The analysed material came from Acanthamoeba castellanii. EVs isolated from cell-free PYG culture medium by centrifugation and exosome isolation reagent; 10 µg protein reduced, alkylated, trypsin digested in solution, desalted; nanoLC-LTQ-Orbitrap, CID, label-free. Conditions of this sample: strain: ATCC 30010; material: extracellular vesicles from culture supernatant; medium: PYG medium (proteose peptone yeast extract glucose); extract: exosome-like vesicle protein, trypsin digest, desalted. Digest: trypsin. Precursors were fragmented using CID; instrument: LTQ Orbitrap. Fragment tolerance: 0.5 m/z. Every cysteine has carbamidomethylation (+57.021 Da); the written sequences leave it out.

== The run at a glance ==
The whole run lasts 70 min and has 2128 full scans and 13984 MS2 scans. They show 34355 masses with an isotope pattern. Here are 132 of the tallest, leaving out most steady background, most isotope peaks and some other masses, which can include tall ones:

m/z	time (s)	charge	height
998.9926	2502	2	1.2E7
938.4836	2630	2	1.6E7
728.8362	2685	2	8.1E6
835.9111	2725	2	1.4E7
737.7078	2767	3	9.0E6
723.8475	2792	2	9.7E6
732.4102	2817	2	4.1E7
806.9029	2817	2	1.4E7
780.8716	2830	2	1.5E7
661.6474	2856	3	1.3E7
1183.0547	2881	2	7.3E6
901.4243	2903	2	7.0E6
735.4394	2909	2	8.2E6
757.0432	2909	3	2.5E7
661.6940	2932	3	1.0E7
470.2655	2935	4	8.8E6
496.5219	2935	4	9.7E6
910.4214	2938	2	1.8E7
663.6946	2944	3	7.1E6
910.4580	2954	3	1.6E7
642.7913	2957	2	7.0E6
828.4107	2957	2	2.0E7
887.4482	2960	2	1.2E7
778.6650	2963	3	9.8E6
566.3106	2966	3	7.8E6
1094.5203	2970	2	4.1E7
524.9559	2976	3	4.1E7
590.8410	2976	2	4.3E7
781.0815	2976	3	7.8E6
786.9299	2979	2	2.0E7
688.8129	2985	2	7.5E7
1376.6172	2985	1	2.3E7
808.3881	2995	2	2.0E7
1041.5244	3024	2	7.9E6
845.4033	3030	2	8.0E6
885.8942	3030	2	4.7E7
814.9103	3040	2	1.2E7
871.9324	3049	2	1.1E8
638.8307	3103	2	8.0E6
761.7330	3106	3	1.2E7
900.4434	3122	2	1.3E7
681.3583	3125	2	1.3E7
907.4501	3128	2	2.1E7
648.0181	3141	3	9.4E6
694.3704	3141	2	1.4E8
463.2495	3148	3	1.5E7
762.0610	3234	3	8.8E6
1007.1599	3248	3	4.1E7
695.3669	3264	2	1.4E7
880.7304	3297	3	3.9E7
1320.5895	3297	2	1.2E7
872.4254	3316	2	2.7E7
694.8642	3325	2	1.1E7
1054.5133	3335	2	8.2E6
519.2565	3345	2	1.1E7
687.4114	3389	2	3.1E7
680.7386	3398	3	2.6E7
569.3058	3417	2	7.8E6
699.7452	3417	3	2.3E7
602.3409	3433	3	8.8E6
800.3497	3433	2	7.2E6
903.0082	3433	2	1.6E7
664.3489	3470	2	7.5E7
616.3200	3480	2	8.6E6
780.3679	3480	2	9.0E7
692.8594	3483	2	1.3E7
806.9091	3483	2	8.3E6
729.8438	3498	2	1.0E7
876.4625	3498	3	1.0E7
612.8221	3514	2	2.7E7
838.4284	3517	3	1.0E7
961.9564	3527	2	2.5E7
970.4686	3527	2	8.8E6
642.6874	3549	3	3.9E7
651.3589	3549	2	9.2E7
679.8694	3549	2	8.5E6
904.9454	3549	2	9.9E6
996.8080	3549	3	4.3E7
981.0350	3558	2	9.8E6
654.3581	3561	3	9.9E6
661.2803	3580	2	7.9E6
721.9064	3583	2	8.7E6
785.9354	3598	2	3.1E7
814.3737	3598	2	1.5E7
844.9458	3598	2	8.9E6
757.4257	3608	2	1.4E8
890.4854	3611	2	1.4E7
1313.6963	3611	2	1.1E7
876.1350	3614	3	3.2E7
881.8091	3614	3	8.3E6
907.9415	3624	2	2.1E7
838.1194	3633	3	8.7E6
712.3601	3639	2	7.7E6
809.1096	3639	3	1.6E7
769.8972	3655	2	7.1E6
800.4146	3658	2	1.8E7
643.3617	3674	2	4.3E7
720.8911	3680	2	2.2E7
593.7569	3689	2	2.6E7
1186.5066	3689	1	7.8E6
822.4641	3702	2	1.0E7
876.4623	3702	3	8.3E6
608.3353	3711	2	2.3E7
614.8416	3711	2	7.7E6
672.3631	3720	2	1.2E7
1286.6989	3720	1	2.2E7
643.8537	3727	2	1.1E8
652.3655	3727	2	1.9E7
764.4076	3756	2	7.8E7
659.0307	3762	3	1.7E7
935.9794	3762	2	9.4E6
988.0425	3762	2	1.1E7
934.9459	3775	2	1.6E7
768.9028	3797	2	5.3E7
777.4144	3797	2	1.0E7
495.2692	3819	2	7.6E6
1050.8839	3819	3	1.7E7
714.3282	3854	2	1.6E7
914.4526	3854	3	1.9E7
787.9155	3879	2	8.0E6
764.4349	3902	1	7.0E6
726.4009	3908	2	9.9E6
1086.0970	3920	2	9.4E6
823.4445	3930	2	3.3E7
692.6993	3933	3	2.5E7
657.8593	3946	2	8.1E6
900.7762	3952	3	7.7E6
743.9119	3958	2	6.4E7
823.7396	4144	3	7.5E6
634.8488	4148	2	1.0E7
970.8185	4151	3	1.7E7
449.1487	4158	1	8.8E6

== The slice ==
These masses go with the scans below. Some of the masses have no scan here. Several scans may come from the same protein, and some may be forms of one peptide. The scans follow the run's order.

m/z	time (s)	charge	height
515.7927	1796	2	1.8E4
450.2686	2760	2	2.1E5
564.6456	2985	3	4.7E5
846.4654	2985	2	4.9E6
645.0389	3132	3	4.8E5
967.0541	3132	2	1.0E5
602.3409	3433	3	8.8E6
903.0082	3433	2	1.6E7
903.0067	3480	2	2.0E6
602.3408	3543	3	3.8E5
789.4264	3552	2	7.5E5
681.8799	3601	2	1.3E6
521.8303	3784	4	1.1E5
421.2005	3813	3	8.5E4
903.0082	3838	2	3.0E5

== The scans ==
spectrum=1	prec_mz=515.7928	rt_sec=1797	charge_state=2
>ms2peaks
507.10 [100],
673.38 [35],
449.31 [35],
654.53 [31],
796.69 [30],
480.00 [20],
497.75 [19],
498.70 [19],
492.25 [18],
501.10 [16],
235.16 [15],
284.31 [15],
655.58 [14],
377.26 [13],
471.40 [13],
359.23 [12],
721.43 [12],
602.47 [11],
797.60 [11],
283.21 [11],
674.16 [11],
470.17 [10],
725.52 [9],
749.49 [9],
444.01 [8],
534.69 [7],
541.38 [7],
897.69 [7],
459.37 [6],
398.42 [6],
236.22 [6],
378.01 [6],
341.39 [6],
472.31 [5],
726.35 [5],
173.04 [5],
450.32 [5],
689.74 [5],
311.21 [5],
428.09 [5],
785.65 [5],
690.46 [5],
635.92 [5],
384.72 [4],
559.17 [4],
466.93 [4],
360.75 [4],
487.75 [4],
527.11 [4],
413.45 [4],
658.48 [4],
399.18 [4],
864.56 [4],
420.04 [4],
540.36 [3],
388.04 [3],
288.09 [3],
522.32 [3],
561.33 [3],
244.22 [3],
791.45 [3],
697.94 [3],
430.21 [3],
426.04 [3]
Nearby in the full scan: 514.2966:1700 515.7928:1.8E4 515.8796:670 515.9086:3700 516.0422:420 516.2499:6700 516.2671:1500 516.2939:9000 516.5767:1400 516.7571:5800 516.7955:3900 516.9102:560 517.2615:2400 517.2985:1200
Top candidate: KLVEAIAATD - secure
Source protein: Leucine-binding protein domain-containing protein (ACA1_279470, L8H749)
Annotated peaks:
y2: 235.16
b3: 341.39
y4-H2O: 359.23
y4: 377.26
b9^2+: 449.31
prec-H2O^2+: 507.10
b5: 541.38
y6: 561.33
b6: 654.53
b6 13C: 655.58
y7: 690.46
b7: 725.52
b7 13C: 726.35
b8: 796.69
b8 13C: 797.60
b9: 897.69

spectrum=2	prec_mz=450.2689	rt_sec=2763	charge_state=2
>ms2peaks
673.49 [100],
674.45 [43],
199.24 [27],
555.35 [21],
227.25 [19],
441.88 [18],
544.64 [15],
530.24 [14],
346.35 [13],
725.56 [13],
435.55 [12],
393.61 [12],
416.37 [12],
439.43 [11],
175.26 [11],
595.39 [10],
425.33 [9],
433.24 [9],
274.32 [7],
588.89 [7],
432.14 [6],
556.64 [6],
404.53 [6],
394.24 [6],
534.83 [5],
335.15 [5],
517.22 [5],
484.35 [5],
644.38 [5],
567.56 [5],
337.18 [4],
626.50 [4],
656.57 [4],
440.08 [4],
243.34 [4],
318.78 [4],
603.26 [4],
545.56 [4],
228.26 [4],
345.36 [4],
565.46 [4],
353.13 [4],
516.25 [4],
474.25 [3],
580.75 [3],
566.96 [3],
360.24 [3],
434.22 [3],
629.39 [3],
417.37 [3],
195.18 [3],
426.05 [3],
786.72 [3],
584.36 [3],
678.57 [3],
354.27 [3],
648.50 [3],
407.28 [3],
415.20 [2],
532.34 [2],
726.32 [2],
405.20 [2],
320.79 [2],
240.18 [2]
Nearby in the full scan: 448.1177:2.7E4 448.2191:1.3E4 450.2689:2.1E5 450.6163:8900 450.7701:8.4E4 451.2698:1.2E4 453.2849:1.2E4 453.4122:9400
Top candidate: IIEQAAVR - secure
Source protein: Leucine-binding protein domain-containing protein (ACA1_279470, L8H749)
Annotated peaks:
y1: 175.26
a2: 199.24
b2: 227.25
y2: 274.32
y3: 345.36
y4: 416.37
y4 13C: 417.37
b4: 484.35
b5: 555.35
b6: 626.50
y6: 673.49
y6 13C: 674.45
b7: 725.56

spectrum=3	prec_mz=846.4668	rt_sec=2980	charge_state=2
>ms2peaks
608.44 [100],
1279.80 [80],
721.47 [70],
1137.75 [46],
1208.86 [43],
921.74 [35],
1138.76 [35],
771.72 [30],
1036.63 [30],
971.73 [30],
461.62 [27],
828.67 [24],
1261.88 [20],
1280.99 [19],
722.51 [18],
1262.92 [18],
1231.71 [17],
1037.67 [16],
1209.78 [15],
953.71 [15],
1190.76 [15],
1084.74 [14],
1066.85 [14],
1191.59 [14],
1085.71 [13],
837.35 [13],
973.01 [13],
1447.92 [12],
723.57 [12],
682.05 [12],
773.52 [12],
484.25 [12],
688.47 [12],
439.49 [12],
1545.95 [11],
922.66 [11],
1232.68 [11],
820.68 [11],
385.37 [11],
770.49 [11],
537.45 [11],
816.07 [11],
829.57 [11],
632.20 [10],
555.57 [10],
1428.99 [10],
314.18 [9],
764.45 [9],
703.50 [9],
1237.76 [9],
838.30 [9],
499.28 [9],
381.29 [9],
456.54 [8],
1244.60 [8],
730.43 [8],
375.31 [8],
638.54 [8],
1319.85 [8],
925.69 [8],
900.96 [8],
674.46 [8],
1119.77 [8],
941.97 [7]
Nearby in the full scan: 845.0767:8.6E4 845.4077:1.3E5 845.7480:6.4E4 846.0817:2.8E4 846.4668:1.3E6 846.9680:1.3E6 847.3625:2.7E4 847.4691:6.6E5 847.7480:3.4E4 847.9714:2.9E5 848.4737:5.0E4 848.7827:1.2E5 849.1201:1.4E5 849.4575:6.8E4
Top candidate: VEAIAATDTVLFSGAVK - secure
Source protein: Leucine-binding protein domain-containing protein (ACA1_279470, L8H749)
Annotated peaks:
a4: 385.37
a5: 456.54
y9^2+ or y5: 461.62
b5: 484.25
b6-H2O: 537.45
b6: 555.57
y6: 608.44
b7-H2O: 638.54
y7-H2O: 703.50
y7: 721.47
y7 13C: 722.51
y8: 820.68
y9: 921.74
y9 13C: 922.66
b10-H2O: 953.71
b10: 971.73
y10: 1036.63
y10 13C: 1037.67
b11-H2O: 1066.85
b11: 1084.74
y11-H2O: 1119.77
y11: 1137.75
y11 13C: 1138.76
y12-H2O: 1190.76
y12-H2O 13C: 1191.59
y12: 1208.86
y12 13C: 1209.78
b12: 1231.71
b12 13C: 1232.68
y13-H2O: 1261.88
y13-H2O 13C: 1262.92
y13: 1279.80
y13 13C: 1280.99
b15-H2O: 1428.99
b16: 1545.95

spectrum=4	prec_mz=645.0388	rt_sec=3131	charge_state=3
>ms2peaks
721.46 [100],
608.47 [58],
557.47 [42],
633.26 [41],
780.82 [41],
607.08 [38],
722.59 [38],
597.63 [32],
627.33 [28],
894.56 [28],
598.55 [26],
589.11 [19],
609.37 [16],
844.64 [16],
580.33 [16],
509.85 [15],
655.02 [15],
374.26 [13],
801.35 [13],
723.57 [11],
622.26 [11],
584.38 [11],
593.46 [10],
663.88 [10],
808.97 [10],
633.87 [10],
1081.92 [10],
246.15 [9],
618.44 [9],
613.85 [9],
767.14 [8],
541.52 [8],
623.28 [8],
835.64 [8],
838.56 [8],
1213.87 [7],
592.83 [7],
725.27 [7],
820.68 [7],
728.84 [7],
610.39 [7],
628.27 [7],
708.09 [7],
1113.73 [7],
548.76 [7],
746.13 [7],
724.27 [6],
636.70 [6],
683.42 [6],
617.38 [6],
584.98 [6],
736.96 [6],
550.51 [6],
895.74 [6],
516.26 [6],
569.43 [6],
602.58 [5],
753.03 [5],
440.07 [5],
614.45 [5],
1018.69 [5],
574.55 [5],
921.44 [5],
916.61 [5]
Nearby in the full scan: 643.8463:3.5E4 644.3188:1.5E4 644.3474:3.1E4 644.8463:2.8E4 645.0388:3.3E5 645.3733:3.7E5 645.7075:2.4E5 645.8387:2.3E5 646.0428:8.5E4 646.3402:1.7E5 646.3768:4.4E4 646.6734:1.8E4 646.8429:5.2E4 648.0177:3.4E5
Relative to scan 3, this peptide measures about 241.18 Da heavier. Shared peaks include that scan's y6, y7, y8 and y9.
Top candidate: KLVEAIAATDTVLFSGAVK - secure
Source protein: Leucine-binding protein domain-containing protein (ACA1_279470, L8H749)
Annotated peaks:
y2: 246.15
y4: 374.26
y10-H2O^2+: 509.85
b5: 541.52
b11^2+: 557.47
y11^2+: 569.43
b12^2+: 607.08
y6: 608.47
y6 13C: 609.37
b13^2+: 663.88
y7: 721.46
y7 13C: 722.59
b14^2+: 736.96
b15^2+: 780.82
b16^2+: 808.97
y8: 820.68
b17-H2O^2+: 835.64
b17^2+: 844.64
y9: 921.44
b11: 1113.73

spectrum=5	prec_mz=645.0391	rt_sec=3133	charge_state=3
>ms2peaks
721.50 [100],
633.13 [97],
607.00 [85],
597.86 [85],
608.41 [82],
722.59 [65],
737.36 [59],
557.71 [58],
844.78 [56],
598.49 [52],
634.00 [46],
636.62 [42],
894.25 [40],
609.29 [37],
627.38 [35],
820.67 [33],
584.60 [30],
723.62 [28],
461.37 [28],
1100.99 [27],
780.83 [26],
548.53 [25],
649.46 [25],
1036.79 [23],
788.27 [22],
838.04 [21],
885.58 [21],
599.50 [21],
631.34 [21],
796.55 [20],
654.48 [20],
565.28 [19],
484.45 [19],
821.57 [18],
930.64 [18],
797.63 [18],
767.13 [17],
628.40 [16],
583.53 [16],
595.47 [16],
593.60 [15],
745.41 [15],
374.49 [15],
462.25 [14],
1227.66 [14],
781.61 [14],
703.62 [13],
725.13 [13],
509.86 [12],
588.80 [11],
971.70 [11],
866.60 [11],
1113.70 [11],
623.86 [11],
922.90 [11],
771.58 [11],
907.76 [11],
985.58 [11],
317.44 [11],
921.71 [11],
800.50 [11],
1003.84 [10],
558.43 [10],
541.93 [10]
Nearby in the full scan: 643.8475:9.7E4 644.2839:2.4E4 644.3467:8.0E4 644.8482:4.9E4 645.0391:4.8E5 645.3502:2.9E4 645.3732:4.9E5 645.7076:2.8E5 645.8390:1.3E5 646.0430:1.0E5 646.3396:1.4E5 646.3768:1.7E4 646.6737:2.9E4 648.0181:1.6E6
Same precursor as scan 4 and at about the same time. The peaks in common include scan 4's b12^2+, b14^2+, b15^2+, b17^2+, y6, y7, y8 and y9.
Top candidate: KLVEAIAATDTVLFSGAVK - secure
Source protein: Leucine-binding protein domain-containing protein (ACA1_279470, L8H749)
Annotated peaks:
y3: 317.44
y5: 461.37
b11-H2O^2+: 548.53
b11^2+: 557.71
b12^2+: 607.00
y6: 608.41
y6 13C: 609.29
b6: 654.48
y7: 721.50
b14^2+: 737.36
b15-H2O^2+: 771.58
b15^2+: 780.83
b8: 796.55
y8: 820.67
y8 13C: 821.57
b17^2+: 844.78
b18^2+: 894.25
y9: 921.71
y10: 1036.79
b11: 1113.70

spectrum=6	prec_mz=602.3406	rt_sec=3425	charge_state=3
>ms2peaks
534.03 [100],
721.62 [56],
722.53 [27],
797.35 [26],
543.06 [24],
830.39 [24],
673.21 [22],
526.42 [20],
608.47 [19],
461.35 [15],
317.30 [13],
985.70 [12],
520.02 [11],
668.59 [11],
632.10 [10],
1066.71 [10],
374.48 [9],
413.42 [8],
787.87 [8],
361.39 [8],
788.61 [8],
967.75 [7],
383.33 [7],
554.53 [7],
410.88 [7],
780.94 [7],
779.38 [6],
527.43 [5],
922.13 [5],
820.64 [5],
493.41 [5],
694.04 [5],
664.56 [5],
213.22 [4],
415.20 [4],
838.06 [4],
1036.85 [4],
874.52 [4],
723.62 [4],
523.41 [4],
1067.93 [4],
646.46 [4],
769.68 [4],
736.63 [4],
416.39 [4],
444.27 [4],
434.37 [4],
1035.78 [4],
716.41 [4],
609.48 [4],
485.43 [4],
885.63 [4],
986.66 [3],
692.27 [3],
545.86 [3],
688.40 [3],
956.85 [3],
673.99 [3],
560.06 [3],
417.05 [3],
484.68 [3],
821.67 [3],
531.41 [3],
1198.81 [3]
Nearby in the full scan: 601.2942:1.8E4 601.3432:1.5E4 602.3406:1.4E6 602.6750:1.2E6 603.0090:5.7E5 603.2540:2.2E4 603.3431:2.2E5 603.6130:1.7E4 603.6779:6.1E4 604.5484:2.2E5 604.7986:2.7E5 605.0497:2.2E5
Compared with scan 3, the neutral mass is about 113.08 Da heavier. The peaks in common include scan 3's y6, y7, y8 and y10. Shifted by that mass: that scan's b6 to 668.59 (b7 here).
Top candidate: LVEAIAATDTVLFSGAVK - secure
Source protein: Leucine-binding protein domain-containing protein (ACA1_279470, L8H749)
Annotated peaks:
y3: 317.30
y7^2+: 361.39
y4: 374.48
y8^2+: 410.88
b4: 413.42
y5 or y9^2+: 461.35
b10^2+: 493.41
b5: 526.42
b5 13C: 527.43
b11-H2O^2+: 534.03
b11^2+: 543.06
y6: 608.47
y6 13C: 609.48
b7: 668.59
b13^2+: 673.21
y7: 721.62
y7 13C: 722.53
b8: 769.68
y16^2+: 797.35
y8: 820.64
y8 13C: 821.67
b17^2+: 830.39
b10: 985.70
b10 13C: 986.66
y10: 1036.85
b11-H2O: 1066.71

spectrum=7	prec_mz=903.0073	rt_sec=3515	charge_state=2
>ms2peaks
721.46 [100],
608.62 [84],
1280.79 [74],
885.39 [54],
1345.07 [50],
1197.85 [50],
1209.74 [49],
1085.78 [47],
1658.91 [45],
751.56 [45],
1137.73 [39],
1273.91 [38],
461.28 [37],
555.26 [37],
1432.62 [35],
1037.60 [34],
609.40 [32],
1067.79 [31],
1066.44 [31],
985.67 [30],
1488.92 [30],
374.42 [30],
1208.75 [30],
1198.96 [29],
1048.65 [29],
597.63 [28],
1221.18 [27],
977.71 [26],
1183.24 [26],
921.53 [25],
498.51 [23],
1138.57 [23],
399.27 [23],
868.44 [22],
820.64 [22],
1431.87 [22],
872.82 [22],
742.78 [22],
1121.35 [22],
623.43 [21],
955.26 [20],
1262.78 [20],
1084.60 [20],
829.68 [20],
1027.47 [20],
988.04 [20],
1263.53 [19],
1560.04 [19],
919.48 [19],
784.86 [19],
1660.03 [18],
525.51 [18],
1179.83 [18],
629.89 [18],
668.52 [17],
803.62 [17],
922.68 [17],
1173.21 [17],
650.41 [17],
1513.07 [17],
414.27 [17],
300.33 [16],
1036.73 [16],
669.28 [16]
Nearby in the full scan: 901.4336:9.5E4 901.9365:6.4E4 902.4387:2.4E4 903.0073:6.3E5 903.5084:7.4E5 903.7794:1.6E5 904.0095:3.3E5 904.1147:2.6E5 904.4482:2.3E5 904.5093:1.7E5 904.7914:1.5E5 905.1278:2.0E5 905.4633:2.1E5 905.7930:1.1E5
Same neutral mass as scan 6, at another charge, but 2 min later. Shared peaks include that scan's b7, b10, y4, y6, y7, y8 and y10.
Top candidate: LVEAIAATDTVLFSGAVK - secure
Source protein: Leucine-binding protein domain-containing protein (ACA1_279470, L8H749)
Annotated peaks:
y3-NH3: 300.33
y4: 374.42
y5: 461.28
a5: 498.51
b6: 597.63
y6: 608.62
b7-H2O: 650.41
b7: 668.52
y7: 721.46
b8-H2O: 751.56
y8-NH3: 803.62
y8: 820.64
y9: 921.53
y9 13C: 922.68
b10: 985.67
y10: 1036.73
b11: 1084.60
y11: 1137.73
y11 13C: 1138.57
b12-H2O: 1179.83
b12: 1197.85
b12 13C: 1198.96
y12: 1208.75
y13-NH3: 1262.78
b13: 1345.07
b14: 1431.87
b15: 1488.92
b16: 1560.04
b17: 1658.91
b17 13C: 1660.03

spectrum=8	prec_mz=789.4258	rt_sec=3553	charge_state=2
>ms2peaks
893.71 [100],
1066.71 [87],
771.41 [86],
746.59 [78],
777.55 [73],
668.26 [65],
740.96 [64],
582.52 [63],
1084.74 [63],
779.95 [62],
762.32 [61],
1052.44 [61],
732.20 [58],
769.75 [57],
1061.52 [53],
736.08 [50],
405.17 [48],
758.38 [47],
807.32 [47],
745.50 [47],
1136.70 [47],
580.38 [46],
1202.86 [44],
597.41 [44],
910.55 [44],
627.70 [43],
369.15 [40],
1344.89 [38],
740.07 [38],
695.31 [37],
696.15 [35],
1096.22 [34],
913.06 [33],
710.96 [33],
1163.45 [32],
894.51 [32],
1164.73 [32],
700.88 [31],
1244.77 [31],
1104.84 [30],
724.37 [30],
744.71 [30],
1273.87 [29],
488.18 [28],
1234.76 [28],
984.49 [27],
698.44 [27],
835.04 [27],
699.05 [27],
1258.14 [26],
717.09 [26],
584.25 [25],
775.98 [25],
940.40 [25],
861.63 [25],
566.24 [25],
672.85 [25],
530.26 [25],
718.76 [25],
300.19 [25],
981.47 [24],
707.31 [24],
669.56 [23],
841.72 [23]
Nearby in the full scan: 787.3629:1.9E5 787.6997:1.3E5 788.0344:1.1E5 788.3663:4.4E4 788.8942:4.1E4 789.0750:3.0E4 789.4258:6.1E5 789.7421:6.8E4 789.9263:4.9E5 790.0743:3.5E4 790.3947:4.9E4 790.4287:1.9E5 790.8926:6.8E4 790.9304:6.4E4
Against scan 7, the neutral mass is about 227.16 Da lighter. The peaks in common include that scan's b6, b11 and b13. Moved by the same mass: that scan's y11 to 910.55 (y9 here), y12 to 981.47 (y10 here).
Top candidate: LVEAIAATDTVLFSGA - favoured
Source protein: Leucine-binding protein domain-containing protein (ACA1_279470, L8H749), if the peptide is right
Annotated peaks:
b6: 597.41
y9: 910.55
y10: 981.47
y11: 1052.44
b11: 1084.74
b13: 1344.89

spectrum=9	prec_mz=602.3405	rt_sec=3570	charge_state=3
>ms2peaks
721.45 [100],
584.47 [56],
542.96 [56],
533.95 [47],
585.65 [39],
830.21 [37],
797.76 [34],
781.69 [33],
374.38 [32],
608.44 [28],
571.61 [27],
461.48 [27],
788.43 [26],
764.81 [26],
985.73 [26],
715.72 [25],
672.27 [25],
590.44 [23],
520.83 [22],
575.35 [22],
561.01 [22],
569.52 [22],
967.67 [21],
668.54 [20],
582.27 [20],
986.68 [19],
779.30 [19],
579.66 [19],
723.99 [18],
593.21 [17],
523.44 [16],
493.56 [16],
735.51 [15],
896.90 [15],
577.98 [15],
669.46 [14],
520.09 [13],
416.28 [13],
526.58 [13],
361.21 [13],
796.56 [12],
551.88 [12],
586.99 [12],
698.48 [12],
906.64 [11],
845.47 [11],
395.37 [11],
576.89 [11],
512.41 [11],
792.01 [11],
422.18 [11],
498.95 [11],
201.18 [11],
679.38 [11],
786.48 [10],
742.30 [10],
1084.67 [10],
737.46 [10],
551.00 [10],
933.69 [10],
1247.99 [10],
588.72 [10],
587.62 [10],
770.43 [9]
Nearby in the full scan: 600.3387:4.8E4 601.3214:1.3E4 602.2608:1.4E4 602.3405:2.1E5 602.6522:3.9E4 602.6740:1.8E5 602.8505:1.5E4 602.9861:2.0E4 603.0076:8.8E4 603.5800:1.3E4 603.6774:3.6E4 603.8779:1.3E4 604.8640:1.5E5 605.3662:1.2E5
The same precursor as scan 6, but 2 min later. The peaks in common include scan 6's b7, b10, b10^2+, b11^2+, b17^2+, y4, y6 and y7.
Top candidate: LVEAIAATDTVLFSGAVK - probable
Source protein: Leucine-binding protein domain-containing protein (ACA1_279470, L8H749)
Annotated peaks:
y4: 374.38
b4-H2O: 395.37
y5 or y9^2+: 461.48
b10^2+: 493.56
b5: 526.58
b11-H2O^2+: 533.95
b11^2+: 542.96
y11^2+ or a6: 569.52
y6-H2O or b12-H2O^2+: 590.44
y6: 608.44
b7: 668.54
y7: 721.45
b17^2+: 830.21
b10-H2O: 967.67
b10: 985.73
b10 13C: 986.68
b11: 1084.67

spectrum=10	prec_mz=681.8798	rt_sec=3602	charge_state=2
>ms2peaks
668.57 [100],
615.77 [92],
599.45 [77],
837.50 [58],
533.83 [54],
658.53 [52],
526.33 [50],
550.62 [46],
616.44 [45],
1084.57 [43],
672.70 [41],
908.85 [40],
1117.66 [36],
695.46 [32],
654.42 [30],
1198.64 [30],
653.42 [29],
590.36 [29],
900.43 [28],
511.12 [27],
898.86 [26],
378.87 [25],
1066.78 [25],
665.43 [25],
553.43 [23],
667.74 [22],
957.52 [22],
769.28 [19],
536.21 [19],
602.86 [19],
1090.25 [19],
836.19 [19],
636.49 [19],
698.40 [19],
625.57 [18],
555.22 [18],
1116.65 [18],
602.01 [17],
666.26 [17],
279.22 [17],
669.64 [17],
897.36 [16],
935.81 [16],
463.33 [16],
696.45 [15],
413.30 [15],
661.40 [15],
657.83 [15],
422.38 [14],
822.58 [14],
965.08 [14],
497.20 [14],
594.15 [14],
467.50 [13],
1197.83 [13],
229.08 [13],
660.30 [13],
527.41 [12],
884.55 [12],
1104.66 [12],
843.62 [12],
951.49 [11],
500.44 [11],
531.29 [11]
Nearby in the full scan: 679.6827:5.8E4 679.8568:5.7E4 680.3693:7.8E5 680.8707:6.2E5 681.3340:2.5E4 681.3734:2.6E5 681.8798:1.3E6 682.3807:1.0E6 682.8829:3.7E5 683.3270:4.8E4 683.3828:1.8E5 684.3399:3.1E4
Relative to scan 9, this peptide measures about 442.25 Da lighter. Shared peaks include that scan's b5, b7 and b11. Shifted by that mass: scan 9's y7 to 279.22 (y2 here).
Top candidate: LVEAIAATDTVLF - secure
Source protein: Leucine-binding protein domain-containing protein (ACA1_279470, L8H749)
Annotated peaks:
y2: 279.22
b4: 413.30
b5: 526.33
b5 13C: 527.41
b7: 668.57
b7 13C: 669.64
prec-H2O^2+: 672.70
y6: 695.46
y6 13C: 696.45
y8: 837.50
b9: 884.55
b11: 1084.57
b12: 1197.83

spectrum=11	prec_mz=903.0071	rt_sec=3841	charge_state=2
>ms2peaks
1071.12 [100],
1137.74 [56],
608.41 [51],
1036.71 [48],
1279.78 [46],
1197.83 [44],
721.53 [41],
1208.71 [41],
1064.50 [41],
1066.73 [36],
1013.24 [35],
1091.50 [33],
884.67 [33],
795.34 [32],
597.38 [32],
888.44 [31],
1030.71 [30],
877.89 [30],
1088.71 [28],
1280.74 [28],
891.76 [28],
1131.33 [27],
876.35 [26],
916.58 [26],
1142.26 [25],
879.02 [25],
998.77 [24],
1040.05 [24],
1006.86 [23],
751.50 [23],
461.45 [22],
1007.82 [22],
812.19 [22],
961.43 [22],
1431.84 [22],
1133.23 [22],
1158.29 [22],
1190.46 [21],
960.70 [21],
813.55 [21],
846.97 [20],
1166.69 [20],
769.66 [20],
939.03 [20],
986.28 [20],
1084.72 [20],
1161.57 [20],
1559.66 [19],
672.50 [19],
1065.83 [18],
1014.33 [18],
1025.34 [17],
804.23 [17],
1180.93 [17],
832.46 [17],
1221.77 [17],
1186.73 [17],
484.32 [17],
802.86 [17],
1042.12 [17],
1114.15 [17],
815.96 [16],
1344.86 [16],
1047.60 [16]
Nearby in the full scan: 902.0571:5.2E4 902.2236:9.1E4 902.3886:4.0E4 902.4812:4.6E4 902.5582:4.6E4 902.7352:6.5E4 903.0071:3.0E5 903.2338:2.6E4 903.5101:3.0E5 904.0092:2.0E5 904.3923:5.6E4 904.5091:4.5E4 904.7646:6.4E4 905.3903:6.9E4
The same neutral mass as scan 9, at another charge, but 5 min later. The peaks in common include that scan's b11, y6 and y7.
Top candidate: LVEAIAATDTVLFSGAVK - secure
Source protein: Leucine-binding protein domain-containing protein (ACA1_279470, L8H749)
Annotated peaks:
y5: 461.45
b6: 597.38
y6: 608.41
y7: 721.53
b8-H2O: 751.50
b8: 769.66
b9: 884.67
y10: 1036.71
b11-H2O: 1066.73
b11: 1084.72
y11: 1137.74
b12: 1197.83
y12: 1208.71
y13: 1279.78
y13 13C: 1280.74
b13: 1344.86
b14: 1431.84

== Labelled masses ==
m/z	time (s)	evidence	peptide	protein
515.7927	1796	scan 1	KLVEAIAATD	Leucine-binding protein domain-containing protein (L8H749)
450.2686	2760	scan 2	IIEQAAVR	Leucine-binding protein domain-containing protein (L8H749)
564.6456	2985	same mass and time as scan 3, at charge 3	VEAIAATDTVLFSGAVK	Leucine-binding protein domain-containing protein (L8H749)
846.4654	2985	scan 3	VEAIAATDTVLFSGAVK	Leucine-binding protein domain-containing protein (L8H749)
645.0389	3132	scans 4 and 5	KLVEAIAATDTVLFSGAVK	Leucine-binding protein domain-containing protein (L8H749)
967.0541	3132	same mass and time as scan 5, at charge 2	KLVEAIAATDTVLFSGAVK	Leucine-binding protein domain-containing protein (L8H749)
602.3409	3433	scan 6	LVEAIAATDTVLFSGAVK	Leucine-binding protein domain-containing protein (L8H749)
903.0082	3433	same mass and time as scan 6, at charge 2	LVEAIAATDTVLFSGAVK	Leucine-binding protein domain-containing protein (L8H749)
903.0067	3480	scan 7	LVEAIAATDTVLFSGAVK	Leucine-binding protein domain-containing protein (L8H749)
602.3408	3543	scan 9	LVEAIAATDTVLFSGAVK	Leucine-binding protein domain-containing protein (L8H749)
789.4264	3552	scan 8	LVEAIAATDTVLFSGA (uncertain)	Leucine-binding protein domain-containing protein (L8H749), if the peptide is right
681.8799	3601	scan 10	LVEAIAATDTVLF	Leucine-binding protein domain-containing protein (L8H749)
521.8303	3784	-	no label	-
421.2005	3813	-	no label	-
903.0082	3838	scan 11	LVEAIAATDTVLFSGAVK	Leucine-binding protein domain-containing protein (L8H749)

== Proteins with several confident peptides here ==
- Scans 1, 2, 3, 4, 5, 6, 7, 9, 10 and 11: 6 peptides of Leucine-binding protein domain-containing protein (ACA1_279470, L8H749). These scans cover residues 534-541 and 549-567 of its 586 residues. Scan 8 may belong here too.